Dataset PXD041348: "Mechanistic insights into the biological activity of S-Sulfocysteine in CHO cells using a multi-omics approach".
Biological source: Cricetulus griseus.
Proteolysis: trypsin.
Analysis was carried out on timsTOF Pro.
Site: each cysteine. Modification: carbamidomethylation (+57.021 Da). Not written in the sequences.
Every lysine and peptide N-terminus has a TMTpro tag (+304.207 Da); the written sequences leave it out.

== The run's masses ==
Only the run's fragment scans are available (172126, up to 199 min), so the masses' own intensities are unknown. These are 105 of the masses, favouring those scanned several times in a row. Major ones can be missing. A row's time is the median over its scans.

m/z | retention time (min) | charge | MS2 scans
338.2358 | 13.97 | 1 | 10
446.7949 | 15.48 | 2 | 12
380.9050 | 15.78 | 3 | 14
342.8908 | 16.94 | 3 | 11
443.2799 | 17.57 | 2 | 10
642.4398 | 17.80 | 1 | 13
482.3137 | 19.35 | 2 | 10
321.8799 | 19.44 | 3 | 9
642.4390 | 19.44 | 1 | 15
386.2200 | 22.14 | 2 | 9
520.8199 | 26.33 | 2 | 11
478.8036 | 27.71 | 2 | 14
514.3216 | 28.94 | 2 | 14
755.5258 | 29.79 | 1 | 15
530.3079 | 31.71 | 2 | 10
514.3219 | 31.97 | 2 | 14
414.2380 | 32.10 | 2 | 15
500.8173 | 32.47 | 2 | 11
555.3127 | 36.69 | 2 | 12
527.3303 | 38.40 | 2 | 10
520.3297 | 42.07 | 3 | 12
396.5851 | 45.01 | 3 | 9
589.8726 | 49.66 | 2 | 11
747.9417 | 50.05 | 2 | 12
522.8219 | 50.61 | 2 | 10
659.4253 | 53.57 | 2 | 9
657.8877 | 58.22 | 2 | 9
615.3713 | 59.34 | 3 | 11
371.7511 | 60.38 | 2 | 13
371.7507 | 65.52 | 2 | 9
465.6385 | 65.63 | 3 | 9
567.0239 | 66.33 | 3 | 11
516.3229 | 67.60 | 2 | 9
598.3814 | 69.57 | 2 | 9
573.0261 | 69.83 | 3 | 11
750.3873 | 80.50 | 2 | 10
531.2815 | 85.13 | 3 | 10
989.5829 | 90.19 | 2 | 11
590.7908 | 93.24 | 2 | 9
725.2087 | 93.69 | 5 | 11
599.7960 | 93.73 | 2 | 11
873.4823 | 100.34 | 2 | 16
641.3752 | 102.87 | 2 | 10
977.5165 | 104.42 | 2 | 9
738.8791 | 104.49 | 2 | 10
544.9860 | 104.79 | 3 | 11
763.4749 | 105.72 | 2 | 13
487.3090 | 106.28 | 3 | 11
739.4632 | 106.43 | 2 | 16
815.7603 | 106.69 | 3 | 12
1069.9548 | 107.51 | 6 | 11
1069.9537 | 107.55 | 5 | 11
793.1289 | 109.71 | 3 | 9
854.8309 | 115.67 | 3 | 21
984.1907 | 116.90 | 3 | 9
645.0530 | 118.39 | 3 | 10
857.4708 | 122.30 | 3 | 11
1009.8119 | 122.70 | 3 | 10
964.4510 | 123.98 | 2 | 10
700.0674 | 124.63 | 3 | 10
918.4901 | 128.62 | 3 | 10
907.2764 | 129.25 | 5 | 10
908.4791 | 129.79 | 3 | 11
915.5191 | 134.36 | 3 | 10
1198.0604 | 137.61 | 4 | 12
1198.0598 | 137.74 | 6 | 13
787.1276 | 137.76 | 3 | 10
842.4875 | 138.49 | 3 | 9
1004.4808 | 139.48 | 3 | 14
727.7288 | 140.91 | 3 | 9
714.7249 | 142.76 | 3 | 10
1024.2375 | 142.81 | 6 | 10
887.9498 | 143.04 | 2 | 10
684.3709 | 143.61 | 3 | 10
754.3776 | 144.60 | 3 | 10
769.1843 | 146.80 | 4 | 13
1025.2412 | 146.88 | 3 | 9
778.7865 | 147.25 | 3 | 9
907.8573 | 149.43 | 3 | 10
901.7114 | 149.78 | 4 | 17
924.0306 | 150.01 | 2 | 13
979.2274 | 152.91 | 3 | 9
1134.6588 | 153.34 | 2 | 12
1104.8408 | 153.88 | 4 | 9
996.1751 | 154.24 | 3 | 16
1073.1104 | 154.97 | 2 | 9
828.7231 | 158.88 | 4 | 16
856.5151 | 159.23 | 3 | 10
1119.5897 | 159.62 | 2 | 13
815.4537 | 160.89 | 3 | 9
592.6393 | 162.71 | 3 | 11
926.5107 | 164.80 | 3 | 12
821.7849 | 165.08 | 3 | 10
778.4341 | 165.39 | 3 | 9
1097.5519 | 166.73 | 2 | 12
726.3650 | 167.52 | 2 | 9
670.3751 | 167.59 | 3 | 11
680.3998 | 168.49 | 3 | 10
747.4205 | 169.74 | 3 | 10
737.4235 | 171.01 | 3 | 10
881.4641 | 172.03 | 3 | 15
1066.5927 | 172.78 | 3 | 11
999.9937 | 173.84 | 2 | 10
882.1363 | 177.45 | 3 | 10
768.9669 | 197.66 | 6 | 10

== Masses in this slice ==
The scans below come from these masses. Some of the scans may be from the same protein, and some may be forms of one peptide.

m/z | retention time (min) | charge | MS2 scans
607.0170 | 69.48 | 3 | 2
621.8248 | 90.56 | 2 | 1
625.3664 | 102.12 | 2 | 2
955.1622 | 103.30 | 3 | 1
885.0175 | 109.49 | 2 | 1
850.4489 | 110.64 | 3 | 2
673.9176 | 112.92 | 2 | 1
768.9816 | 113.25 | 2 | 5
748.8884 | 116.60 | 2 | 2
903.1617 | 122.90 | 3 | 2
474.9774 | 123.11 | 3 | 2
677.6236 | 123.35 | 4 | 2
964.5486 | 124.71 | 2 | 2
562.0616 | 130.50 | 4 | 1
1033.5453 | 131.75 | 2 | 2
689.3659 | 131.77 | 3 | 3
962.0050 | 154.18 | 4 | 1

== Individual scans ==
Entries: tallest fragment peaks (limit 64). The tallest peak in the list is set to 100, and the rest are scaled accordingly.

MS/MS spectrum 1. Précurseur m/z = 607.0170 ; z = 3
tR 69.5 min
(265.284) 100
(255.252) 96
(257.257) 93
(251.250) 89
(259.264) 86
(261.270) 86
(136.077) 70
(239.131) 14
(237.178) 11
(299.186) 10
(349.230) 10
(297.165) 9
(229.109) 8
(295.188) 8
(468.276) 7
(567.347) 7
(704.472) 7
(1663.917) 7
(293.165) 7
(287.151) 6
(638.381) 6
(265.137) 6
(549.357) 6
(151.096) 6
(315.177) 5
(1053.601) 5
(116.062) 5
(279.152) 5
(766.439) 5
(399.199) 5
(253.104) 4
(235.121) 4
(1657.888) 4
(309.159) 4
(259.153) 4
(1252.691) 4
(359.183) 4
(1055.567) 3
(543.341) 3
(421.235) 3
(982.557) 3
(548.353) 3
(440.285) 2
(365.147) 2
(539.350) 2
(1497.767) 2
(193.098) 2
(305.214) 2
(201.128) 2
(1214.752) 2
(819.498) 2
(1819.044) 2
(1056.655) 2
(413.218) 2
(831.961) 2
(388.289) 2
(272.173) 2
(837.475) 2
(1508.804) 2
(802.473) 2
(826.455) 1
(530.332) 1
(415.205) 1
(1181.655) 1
First choice: YVAQAYDKPR
Assignment confidence: fairly high
Protein: histone acetyltransferase (H671_7g18510, A0A061HXP4)
Peak assignments: 136.077 is imm. Y | 468.276 is b1 | 567.347 is b2 | 704.472 is y3 | 638.381 is b3 | 1053.601 is y6 | 766.439 is b4 | 1252.691 is y8 | 982.557 is y5 | 440.285 is a1 | 539.350 is a2 | 305.214 is tag ion | 819.498 is y4 | 272.173 is y2 | 837.475 is b5 | 802.473 is y4-NH3 | 1181.655 is y7

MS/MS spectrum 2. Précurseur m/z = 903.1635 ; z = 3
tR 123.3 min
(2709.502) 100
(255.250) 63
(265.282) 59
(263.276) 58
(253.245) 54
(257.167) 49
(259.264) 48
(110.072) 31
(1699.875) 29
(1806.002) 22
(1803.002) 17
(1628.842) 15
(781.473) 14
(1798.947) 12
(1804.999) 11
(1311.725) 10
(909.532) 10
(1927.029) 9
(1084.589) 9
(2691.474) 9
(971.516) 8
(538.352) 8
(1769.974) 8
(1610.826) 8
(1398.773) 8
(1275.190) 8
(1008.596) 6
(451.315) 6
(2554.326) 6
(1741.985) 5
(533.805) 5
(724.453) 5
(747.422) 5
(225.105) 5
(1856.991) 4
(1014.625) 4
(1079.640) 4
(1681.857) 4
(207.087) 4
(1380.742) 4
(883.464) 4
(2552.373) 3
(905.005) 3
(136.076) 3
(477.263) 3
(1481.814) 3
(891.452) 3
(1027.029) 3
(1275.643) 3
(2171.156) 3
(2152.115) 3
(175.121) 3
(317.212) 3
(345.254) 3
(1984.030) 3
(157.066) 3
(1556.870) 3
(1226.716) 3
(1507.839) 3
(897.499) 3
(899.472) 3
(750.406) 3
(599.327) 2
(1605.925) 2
First choice: EEALHSIINSTEAVQGSVSK
Assignment confidence: high
Protein: histone acetyltransferase (H671_7g18510, A0A061HXP4)
Peak assignments: 110.072 is imm. H | 1699.875 is b13 | 1806.002 is y15-H2O | 1628.842 is b12 | 781.473 is y5 | 1798.947 is b14 | 1311.725 is b9 | 909.532 is y6 | 1927.029 is b15 | 1084.589 is b7 | 971.516 is b6 | 538.352 is y2 | 1610.826 is b12-H2O | 1008.596 is y7 | 451.315 is y1 | 724.453 is y4 | 747.422 is b4 | 1079.640 is y8 | 1681.857 is b13-H2O | 1380.742 is b10-H2O | 1027.029 is b17-H2O^2 | 2152.115 is b18-H2O | 1984.030 is b16 | 897.499 is precursor-NH3^3 | 750.406 is b11^2

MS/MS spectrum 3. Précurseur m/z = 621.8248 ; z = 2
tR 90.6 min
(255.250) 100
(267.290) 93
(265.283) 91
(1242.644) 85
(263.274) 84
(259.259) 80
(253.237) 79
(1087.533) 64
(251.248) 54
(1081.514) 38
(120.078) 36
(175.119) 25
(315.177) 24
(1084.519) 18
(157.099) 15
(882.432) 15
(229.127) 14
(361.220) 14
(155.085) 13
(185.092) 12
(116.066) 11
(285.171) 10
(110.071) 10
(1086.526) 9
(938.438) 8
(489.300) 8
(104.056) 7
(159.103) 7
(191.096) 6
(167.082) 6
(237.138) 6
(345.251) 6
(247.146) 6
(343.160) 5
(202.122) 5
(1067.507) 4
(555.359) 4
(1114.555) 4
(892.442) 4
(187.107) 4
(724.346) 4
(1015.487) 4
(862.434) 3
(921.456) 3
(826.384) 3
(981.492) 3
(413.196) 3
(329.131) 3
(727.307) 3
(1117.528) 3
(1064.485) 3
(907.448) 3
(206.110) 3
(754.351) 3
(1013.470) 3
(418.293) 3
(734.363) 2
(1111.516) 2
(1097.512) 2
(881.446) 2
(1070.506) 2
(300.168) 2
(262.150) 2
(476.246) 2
First choice: PSMFDVSR
Assignment confidence: medium
Protein: histone acetyltransferase (H671_7g18510, A0A061HXP4), if the peptide is right
Peak assignments: 1242.644 is precursor | 120.078 is imm. F | 175.119 is y1 | 882.432 is b5 | 361.220 is y3 | 489.300 is b2 | 981.492 is b6 | 754.351 is y6 | 262.150 is y2 | 476.246 is y4

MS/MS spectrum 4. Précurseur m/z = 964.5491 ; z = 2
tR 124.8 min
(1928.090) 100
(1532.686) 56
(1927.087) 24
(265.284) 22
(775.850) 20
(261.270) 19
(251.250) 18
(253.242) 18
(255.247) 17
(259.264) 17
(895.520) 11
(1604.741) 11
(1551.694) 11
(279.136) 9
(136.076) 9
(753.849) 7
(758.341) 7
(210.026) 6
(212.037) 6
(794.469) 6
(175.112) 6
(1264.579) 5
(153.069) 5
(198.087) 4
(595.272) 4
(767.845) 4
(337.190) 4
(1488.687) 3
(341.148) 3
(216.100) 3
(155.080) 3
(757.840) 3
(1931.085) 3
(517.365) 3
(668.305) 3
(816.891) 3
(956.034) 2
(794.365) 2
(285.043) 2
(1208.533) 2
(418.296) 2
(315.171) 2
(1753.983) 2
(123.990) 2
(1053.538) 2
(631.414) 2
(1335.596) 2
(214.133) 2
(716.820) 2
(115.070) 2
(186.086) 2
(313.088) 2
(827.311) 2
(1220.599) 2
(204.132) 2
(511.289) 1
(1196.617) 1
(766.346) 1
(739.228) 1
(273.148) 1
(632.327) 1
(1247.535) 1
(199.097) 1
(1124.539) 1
First choice: not identified

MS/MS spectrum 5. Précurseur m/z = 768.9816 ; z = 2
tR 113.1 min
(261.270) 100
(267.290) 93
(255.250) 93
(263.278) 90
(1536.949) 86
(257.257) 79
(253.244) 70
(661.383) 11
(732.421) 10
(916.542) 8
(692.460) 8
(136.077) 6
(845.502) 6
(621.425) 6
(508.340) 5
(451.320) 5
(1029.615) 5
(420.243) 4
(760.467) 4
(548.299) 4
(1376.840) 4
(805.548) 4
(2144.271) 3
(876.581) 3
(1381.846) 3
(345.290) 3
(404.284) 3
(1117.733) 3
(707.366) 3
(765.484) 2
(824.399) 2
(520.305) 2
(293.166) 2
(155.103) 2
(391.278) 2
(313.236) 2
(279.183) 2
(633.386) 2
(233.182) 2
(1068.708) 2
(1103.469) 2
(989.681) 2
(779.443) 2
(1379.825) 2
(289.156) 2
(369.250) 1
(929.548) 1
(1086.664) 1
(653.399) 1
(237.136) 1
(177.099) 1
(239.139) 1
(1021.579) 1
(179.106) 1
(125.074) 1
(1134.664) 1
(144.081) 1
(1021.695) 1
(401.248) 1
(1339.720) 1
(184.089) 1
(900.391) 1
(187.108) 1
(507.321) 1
First choice: DQLALAIGK
Assignment confidence: fairly high
Protein: Elongation factor Ts, mitochondrial (Tsfm, G3HW62)
Peak assignments: 661.383 is b3 | 732.421 is b4 | 916.542 is b6 | 692.460 is y4 | 845.502 is b5 | 621.425 is y3 | 508.340 is y2 | 451.320 is y1 | 1029.615 is b7 | 420.243 is b1 | 760.467 is precursor-NH3^2 | 548.299 is b2 | 805.548 is y5 | 876.581 is y6 | 1117.733 is y8 | 520.305 is a2 | 633.386 is a3 | 989.681 is y7 | 1086.664 is b8

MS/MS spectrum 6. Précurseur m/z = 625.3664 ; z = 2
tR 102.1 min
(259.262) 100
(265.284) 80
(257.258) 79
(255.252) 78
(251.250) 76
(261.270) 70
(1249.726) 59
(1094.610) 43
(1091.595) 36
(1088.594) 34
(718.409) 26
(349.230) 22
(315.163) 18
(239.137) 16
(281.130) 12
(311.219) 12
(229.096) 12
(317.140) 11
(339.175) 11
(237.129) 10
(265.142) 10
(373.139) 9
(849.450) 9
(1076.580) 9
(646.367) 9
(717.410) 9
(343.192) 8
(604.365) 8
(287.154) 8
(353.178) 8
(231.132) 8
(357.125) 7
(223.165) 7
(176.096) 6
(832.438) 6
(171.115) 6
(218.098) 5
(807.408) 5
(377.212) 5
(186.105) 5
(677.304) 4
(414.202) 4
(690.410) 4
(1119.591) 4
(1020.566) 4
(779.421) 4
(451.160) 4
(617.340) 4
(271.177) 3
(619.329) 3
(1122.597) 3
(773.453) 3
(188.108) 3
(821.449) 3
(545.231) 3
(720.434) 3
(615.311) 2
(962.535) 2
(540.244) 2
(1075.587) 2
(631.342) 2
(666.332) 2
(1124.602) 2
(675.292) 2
First choice: LGENMILR
Assignment confidence: fairly high
Protein: Elongation factor Ts, mitochondrial (Tsfm, G3HW62)
Peak assignments: 1249.726 is precursor | 718.409 is b4 | 849.450 is b5 | 646.367 is y5 | 604.365 is b3 | 832.438 is y7 | 690.410 is a4 | 271.177 is y2-NH3 | 821.449 is a5 | 962.535 is b6

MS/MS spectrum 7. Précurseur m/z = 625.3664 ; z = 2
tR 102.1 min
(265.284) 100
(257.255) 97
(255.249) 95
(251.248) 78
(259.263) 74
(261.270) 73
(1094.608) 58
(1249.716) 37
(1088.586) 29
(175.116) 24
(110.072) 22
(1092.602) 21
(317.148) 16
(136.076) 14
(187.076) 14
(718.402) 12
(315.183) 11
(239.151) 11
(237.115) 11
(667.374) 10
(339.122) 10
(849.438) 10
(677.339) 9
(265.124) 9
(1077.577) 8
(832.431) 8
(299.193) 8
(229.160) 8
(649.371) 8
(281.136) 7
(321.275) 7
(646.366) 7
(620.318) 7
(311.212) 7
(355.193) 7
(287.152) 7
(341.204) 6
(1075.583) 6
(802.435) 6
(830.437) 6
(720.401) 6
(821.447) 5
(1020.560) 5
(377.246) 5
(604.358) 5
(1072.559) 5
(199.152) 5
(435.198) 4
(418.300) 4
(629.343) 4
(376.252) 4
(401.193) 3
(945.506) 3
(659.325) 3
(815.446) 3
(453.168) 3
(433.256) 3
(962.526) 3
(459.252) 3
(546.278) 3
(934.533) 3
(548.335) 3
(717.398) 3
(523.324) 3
Same precursor as scan 6 and at about the same time. Shared peaks include scan 6's b3, b4, b5, b6, y5 and y7.
First choice: LGENMILR
Assignment confidence: fairly high
Protein: Elongation factor Ts, mitochondrial (Tsfm, G3HW62)
Peak assignments: 1249.716 is precursor | 175.116 is y1 | 718.402 is b4 | 849.438 is b5 | 832.431 is y7 | 646.366 is y5 | 821.447 is a5 | 604.358 is b3 | 418.300 is b1 | 629.343 is y5-NH3 | 945.506 is b6-NH3 | 962.526 is b6 | 934.533 is a6

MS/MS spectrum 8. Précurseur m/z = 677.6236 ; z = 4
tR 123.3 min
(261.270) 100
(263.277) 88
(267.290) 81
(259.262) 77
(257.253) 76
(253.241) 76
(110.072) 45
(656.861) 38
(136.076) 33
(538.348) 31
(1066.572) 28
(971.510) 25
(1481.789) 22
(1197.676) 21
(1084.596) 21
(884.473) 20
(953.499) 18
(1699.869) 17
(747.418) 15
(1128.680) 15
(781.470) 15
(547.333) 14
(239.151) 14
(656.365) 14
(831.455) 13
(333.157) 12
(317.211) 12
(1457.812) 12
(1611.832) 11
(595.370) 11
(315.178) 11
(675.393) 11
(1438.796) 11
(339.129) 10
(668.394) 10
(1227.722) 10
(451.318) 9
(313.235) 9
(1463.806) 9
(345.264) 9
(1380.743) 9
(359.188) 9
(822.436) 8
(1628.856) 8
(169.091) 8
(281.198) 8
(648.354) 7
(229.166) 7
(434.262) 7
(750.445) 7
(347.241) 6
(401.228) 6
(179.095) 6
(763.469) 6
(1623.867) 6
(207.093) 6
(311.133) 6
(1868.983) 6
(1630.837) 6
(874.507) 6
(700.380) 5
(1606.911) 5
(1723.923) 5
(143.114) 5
Same neutral mass as scan 2, at another charge and at about the same time. The peaks in common include that scan's b4, b6, b7, b12, b13, y1, y2 and y5.
First choice: EEALHSIINSTEAVQGSVSK
Assignment confidence: high
Protein: histone acetyltransferase (H671_7g18510, A0A061HXP4)
Peak assignments: 110.072 is imm. H | 538.348 is y2 | 1066.572 is b7-H2O | 971.510 is b6 | 1481.789 is b11-H2O | 1197.676 is b8 | 1084.596 is b7 | 884.473 is b5 | 953.499 is b6-H2O | 1699.869 is b13 | 747.418 is b4 | 781.470 is y5 | 656.365 is b9^2 | 1611.832 is b12-NH3 | 451.318 is y1 | 1380.743 is b10-H2O | 1628.856 is b12 | 434.262 is b1 | 763.469 is y5-H2O | 1623.867 is y13

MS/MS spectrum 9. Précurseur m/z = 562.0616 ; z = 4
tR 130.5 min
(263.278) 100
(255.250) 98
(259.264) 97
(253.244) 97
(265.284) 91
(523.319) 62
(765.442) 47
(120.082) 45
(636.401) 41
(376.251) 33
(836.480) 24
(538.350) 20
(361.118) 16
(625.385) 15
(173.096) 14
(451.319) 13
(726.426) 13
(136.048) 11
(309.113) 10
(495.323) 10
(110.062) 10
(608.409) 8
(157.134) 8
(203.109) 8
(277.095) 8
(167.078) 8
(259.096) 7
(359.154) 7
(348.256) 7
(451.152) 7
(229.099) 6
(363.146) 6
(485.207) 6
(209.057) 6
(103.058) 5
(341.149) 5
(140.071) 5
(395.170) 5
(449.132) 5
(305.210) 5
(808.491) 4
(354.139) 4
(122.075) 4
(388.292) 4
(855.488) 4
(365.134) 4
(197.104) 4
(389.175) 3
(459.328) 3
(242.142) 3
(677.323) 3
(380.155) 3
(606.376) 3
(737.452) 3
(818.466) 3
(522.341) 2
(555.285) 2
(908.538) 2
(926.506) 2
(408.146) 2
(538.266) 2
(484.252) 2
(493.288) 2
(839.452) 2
First choice: AFLEALQNQAETSSK
Assignment confidence: high
Protein: histone acetyltransferase (H671_7g18510, A0A061HXP4)
Peak assignments: 523.319 is b2 | 765.442 is b4 | 120.082 is imm. F | 636.401 is b3 | 376.251 is b1 | 836.480 is b5 | 538.350 is y2 | 625.385 is y3 | 451.319 is y1 | 726.426 is y4 | 495.323 is a2 | 608.409 is a3 | 348.256 is a1 | 808.491 is a5 | 737.452 is a4 | 818.466 is b5-H2O | 926.506 is y6 | 484.252 is internal LQNQ

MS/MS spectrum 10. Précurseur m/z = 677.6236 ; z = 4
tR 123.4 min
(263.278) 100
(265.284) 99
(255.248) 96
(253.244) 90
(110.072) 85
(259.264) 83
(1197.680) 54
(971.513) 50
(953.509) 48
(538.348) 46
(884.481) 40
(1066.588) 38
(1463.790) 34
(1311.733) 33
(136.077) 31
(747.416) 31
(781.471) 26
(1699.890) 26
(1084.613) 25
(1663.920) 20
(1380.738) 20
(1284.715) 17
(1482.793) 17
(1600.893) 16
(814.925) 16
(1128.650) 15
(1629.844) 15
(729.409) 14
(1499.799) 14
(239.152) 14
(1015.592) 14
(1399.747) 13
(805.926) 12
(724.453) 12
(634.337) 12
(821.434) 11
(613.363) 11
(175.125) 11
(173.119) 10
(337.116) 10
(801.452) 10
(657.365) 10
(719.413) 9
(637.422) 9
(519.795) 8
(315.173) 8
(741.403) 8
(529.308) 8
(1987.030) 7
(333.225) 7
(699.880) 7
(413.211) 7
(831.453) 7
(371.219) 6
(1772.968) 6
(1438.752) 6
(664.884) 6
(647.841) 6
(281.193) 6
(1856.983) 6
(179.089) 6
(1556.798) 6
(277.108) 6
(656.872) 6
The same precursor as scan 8 and at about the same time. Shared peaks include scan 8's b4, b5, b6, b8, b13, y2 and y5.
First choice: EEALHSIINSTEAVQGSVSK
Assignment confidence: high
Protein: histone acetyltransferase (H671_7g18510, A0A061HXP4)
Peak assignments: 110.072 is imm. H | 1197.680 is b8 | 971.513 is b6 | 953.509 is b6-H2O | 538.348 is y2 | 884.481 is b5 | 1066.588 is b7-H2O | 1311.733 is b9 | 747.416 is b4 | 781.471 is y5 | 1699.890 is b13 | 1380.738 is b10-H2O | 1482.793 is b11-NH3 | 814.925 is b12^2 | 729.409 is b4-H2O | 1499.799 is b11 | 805.926 is b12-H2O^2 | 724.453 is y4 | 634.337 is b3 | 637.422 is y3 | 741.403 is b11-H2O^2 | 699.880 is b10^2

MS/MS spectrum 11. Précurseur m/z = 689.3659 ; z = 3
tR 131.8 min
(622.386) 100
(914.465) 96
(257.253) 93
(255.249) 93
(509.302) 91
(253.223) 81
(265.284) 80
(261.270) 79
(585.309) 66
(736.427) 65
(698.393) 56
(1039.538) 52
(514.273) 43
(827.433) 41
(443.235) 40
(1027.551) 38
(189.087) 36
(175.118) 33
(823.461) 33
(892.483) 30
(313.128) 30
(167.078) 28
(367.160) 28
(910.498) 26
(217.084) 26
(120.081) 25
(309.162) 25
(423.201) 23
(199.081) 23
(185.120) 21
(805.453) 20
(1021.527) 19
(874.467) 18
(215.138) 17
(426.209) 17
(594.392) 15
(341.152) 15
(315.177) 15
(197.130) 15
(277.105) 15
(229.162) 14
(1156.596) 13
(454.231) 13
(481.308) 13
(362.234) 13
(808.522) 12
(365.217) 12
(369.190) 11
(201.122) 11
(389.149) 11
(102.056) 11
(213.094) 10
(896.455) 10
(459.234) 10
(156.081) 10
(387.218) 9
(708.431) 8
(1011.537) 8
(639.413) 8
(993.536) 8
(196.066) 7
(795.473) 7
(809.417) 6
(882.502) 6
First choice: GFLNSSELSELAAGPNR
Assignment confidence: high
Protein: Elongation factor Ts, mitochondrial (Tsfm, G3HW62)
Peak assignments: 622.386 is b3 | 914.465 is y9 | 509.302 is b2 | 585.309 is y6 | 736.427 is b4 | 698.393 is y7 | 1039.538 is b7 | 514.273 is y5 | 827.433 is y8 | 443.235 is y4 | 1027.551 is y10 | 175.118 is y1 | 823.461 is b5 | 892.483 is b6-H2O | 910.498 is b6 | 120.081 is imm. F | 805.453 is b5-H2O | 1021.527 is b7-H2O | 426.209 is y4-NH3 | 594.392 is a3 | 1156.596 is y11 | 481.308 is a2 | 362.234 is b1 | 369.190 is y3-NH3 | 201.122 is internal LS | 102.056 is imm. E | 896.455 is y9-H2O | 708.431 is a4 | 1011.537 is a7 | 809.417 is y8-H2O | 882.502 is a6

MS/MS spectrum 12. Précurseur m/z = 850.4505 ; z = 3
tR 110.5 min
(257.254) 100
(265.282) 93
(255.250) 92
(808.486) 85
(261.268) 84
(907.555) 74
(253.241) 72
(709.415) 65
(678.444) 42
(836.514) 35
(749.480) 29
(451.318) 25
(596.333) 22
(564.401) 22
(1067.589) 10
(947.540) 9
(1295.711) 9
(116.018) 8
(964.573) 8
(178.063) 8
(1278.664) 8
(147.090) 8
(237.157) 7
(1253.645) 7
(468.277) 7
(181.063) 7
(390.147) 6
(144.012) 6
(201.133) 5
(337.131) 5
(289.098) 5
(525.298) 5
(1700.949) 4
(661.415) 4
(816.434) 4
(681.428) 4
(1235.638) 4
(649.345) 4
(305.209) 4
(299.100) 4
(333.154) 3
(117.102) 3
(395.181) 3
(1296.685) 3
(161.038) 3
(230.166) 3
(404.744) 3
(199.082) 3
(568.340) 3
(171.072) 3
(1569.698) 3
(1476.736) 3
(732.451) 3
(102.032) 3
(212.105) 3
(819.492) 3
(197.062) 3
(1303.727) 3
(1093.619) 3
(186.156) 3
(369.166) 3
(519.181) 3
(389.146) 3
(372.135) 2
First choice: YGALVVCQTCEQSANLK
Assignment confidence: high
Protein: Elongation factor Ts, mitochondrial (Tsfm, G3HW62)
Peak assignments: 808.486 is b5 | 907.555 is b6 | 709.415 is b4 | 678.444 is y3 | 836.514 is y5 | 749.480 is y4 | 451.318 is y1 | 596.333 is b3 | 564.401 is y2 | 1067.589 is b7 | 947.540 is y6-NH3 | 964.573 is y6 | 1253.645 is y8 | 468.277 is b1 | 289.098 is internal CQ | 525.298 is b2 | 661.415 is y3-NH3 | 681.428 is a4 | 1235.638 is y8-H2O | 1296.685 is b9 | 568.340 is a3 | 732.451 is y4-NH3 | 819.492 is y5-NH3 | 1093.619 is y7

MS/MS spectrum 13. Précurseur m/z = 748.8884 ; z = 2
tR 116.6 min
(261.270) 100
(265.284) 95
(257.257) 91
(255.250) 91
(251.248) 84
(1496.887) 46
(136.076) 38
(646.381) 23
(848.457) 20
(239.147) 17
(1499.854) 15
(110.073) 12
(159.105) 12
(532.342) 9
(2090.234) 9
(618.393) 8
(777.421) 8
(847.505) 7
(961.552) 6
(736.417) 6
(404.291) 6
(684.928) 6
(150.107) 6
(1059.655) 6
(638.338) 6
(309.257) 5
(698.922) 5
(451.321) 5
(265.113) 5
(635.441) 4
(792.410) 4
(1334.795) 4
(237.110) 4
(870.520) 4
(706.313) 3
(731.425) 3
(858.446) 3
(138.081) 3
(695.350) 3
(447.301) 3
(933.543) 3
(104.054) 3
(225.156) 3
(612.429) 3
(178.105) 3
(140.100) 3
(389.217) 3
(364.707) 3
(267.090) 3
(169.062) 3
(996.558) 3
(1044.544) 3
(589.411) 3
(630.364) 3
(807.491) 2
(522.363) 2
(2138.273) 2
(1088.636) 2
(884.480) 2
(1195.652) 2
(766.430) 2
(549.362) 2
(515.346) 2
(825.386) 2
First choice: no reliable match

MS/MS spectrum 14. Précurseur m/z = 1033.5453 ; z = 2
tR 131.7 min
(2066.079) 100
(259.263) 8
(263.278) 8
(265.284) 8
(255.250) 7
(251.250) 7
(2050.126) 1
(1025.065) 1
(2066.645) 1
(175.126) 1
First choice: GFLNSSELSELAAGPNR
Assignment confidence: low
Protein: Elongation factor Ts, mitochondrial (Tsfm, G3HW62), if the peptide is right
Peak assignments: 2066.079 is precursor

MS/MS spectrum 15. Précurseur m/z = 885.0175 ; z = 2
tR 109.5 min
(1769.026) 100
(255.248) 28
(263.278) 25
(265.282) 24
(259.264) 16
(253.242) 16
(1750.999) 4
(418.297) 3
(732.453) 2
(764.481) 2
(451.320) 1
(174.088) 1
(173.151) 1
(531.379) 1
First choice: LISNASDALEK
Assignment confidence: fairly high
Protein: histone acetyltransferase (H671_7g18510, A0A061HXP4)
Peak assignments: 1769.026 is precursor | 418.297 is b1 | 732.453 is b4 | 764.481 is y4 | 451.320 is y1 | 531.379 is b2

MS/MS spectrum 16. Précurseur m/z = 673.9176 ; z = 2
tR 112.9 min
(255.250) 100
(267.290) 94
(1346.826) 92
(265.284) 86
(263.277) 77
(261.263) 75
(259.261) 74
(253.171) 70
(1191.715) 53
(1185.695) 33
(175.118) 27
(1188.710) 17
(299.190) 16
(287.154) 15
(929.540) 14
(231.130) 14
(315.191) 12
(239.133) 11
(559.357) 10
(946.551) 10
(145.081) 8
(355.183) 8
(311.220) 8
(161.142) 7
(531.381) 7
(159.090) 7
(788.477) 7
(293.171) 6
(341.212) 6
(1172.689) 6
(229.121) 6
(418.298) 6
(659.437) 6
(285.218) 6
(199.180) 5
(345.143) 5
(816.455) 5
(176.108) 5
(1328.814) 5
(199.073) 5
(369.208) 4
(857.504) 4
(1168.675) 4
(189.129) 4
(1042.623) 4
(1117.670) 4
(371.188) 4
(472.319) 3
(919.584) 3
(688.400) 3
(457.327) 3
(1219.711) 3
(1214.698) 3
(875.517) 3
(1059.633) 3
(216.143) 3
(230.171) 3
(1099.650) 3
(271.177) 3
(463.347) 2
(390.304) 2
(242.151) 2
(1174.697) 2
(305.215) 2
First choice: LLQESALIR
Assignment confidence: fairly high
Protein: histone acetyltransferase (H671_7g18510, A0A061HXP4)
Peak assignments: 1346.826 is precursor | 175.118 is y1 | 929.540 is y8 | 559.357 is y5 | 946.551 is b6 | 531.381 is b2 | 788.477 is b4 | 418.298 is b1 | 659.437 is b3 | 816.455 is y7 | 857.504 is b5-H2O | 1042.623 is b7-NH3 | 472.319 is y4 | 688.400 is y6 | 875.517 is b5 | 1059.633 is b7 | 271.177 is y2-NH3 | 390.304 is a1 | 305.215 is tag ion

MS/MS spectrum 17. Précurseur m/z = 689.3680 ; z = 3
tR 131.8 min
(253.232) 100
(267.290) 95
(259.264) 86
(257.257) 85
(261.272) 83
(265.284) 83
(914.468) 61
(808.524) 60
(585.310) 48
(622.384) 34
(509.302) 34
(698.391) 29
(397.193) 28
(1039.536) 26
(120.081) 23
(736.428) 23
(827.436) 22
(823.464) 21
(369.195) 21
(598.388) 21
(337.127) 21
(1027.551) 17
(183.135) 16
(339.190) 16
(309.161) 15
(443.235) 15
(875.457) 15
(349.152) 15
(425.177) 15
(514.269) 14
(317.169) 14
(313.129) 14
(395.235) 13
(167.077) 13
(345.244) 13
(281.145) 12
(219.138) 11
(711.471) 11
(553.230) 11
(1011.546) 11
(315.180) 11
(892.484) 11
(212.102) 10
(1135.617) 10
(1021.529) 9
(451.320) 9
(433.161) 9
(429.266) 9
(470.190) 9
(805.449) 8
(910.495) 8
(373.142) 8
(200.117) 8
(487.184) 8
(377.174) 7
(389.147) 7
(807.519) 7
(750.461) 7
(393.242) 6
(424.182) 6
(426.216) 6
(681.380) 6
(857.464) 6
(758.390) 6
Same precursor as scan 11 and at about the same time. Recurring here: that scan's b7, y4, y5, y6, y7, y8, y9 and y10.
First choice: GFLNSSELSELAAGPNR
Assignment confidence: high
Protein: Elongation factor Ts, mitochondrial (Tsfm, G3HW62)
Peak assignments: 914.468 is y9 | 585.310 is y6 | 622.384 is b3 | 509.302 is b2 | 698.391 is y7 | 1039.536 is b7 | 120.081 is imm. F | 736.428 is b4 | 827.436 is y8 | 823.464 is b5 | 1027.551 is y10 | 443.235 is y4 | 514.269 is y5 | 1011.546 is a7 | 892.484 is b6-H2O | 1021.529 is b7-H2O | 805.449 is b5-H2O | 910.495 is b6

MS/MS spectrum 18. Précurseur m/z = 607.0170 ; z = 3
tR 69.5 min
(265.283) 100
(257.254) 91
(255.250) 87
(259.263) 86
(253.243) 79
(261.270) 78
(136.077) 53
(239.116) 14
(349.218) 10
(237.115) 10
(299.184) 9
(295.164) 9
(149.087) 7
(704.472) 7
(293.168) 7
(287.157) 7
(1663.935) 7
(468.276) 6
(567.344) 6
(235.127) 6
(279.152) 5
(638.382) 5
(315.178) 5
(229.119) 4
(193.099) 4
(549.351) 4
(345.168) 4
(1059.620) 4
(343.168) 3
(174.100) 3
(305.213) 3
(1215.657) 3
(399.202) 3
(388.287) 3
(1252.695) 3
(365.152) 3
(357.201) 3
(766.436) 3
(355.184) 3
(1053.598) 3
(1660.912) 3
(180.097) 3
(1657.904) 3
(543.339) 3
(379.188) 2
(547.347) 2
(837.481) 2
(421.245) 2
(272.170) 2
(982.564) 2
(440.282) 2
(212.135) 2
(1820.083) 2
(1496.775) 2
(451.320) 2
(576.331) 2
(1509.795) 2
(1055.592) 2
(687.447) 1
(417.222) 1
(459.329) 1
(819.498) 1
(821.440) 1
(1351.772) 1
The same precursor as scan 1 and at about the same time. The peaks in common include scan 1's b4, b5, y2, y3, y4, y5, y6 and y8.
First choice: YVAQAYDKPR
Assignment confidence: fairly high
Protein: histone acetyltransferase (H671_7g18510, A0A061HXP4)
Peak assignments: 136.077 is imm. Y | 704.472 is y3 | 468.276 is b1 | 567.344 is b2 | 638.382 is b3 | 305.213 is tag ion | 1252.695 is y8 | 766.436 is b4 | 1053.598 is y6 | 837.481 is b5 | 272.170 is y2 | 982.564 is y5 | 440.282 is a1 | 687.447 is y3-NH3 | 819.498 is y4 | 1351.772 is y9

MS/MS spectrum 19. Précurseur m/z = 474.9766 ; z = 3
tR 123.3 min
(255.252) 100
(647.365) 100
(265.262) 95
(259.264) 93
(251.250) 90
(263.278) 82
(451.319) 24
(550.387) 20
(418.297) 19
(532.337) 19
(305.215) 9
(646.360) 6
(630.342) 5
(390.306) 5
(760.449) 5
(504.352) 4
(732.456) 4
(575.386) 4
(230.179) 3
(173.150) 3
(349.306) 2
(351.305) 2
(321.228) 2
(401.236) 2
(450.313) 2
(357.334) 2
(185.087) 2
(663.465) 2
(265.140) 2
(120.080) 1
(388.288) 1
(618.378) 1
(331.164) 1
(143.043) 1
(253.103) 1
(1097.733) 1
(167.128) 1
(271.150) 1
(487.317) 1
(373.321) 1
First choice: LNDLLVK
Assignment confidence: high
Protein: histone acetyltransferase (H671_7g18510, A0A061HXP4)
Peak assignments: 647.365 is b3 | 451.319 is y1 | 550.387 is y2 | 418.297 is b1 | 532.337 is b2 | 305.215 is tag ion | 630.342 is b3-NH3 | 390.306 is a1 | 760.449 is b4 | 504.352 is a2 | 732.456 is a4 | 663.465 is y3

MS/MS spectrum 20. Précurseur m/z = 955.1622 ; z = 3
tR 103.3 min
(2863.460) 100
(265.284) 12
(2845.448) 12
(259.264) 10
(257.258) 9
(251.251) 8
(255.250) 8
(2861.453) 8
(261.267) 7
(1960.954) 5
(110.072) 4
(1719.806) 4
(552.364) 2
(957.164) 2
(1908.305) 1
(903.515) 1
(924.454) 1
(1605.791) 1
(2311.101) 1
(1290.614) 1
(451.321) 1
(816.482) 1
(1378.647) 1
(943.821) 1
First choice: ALGTMSHCQSLNDQLSTYTK
Assignment confidence: fairly high
Protein: Elongation factor Ts, mitochondrial (Tsfm, G3HW62)
Peak assignments: 2863.460 is precursor | 1960.954 is b15 | 110.072 is imm. H | 1719.806 is b13 | 552.364 is y2 | 903.515 is y5 | 924.454 is b14^2 | 1290.614 is b9 | 451.321 is y1 | 816.482 is y4

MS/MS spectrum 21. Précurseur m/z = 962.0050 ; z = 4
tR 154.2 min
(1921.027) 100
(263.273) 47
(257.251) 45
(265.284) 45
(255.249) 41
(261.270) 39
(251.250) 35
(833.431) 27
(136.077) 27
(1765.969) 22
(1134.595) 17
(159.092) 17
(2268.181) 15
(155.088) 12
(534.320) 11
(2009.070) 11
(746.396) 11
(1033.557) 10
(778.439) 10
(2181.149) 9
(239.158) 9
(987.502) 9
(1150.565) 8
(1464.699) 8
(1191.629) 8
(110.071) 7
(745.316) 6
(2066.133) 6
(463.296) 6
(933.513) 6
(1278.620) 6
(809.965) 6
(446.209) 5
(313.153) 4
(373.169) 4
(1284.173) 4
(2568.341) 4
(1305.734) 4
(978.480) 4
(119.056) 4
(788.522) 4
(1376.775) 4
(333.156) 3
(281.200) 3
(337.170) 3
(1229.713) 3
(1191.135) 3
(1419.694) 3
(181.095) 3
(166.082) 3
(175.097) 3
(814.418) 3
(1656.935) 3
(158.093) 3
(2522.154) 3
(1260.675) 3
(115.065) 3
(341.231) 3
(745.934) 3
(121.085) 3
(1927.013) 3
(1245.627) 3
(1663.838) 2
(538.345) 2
First choice: SAAPDSPGYQWLSDGSGVFEIAEASGVRPGTK
Assignment confidence: fairly high
Protein: histone acetyltransferase (H671_7g18510, A0A061HXP4)
Peak assignments: 833.431 is b6 | 136.077 is imm. Y | 1765.969 is y14 | 1134.595 is y20^2 | 159.092 is imm. W | 2268.181 is y20 | 534.320 is b3 | 2009.070 is y17 | 746.396 is b5 | 1033.557 is y18^2 | 2181.149 is y19 | 987.502 is b8 | 1150.565 is b9 | 1464.699 is b11 | 1191.629 is y21^2 M+1 | 2066.133 is y18 | 1278.620 is b10 | 809.965 is y13^2 | 373.169 is internal LSDG | 1284.173 is y22^2 | 1305.734 is y10 | 1376.775 is y11 | 1191.135 is y21^2

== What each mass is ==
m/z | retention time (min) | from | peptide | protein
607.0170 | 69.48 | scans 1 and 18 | YVAQAYDKPR | histone acetyltransferase (A0A061HXP4)
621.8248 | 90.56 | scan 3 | PSMFDVSR (uncertain) | histone acetyltransferase (A0A061HXP4), if the peptide is right
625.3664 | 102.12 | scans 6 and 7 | LGENMILR | Tsfm
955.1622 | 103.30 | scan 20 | ALGTMSHCQSLNDQLSTYTK | Tsfm
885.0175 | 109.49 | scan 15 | LISNASDALEK | histone acetyltransferase (A0A061HXP4)
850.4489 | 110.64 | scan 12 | YGALVVCQTCEQSANLK | Tsfm
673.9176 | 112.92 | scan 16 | LLQESALIR | histone acetyltransferase (A0A061HXP4)
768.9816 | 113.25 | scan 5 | DQLALAIGK | Tsfm
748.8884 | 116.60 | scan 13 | unlabelled | -
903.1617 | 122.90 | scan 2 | EEALHSIINSTEAVQGSVSK | histone acetyltransferase (A0A061HXP4)
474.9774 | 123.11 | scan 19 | LNDLLVK | histone acetyltransferase (A0A061HXP4)
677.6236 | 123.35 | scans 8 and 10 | EEALHSIINSTEAVQGSVSK | histone acetyltransferase (A0A061HXP4)
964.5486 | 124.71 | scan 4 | unlabelled | -
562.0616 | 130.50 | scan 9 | AFLEALQNQAETSSK | histone acetyltransferase (A0A061HXP4)
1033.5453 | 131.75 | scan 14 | GFLNSSELSELAAGPNR (uncertain) | Tsfm, if the peptide is right
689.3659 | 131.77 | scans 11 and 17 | GFLNSSELSELAAGPNR | Tsfm
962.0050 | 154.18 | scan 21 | SAAPDSPGYQWLSDGSGVFEIAEASGVRPGTK | histone acetyltransferase (A0A061HXP4)

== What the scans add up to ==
- Scans 1, 2, 8, 9, 10, 15, 16, 18, 19 and 21: 7 peptides of histone acetyltransferase (H671_7g18510, A0A061HXP4). These scans cover residues 1782-1801, 1830-1840, 1872-1886, 1911-1942, 2028-2037, 2115-2123 and 2404-2410 of its 2415 residues. Scan 3 may belong here too.
- Scans 5, 6, 7, 11, 12, 17 and 20: 5 peptides of Elongation factor Ts, mitochondrial (Tsfm, G3HW62). These scans cover residues 141-177, 183-199 and 233-249 of its 326 residues. Scan 14 may belong here too.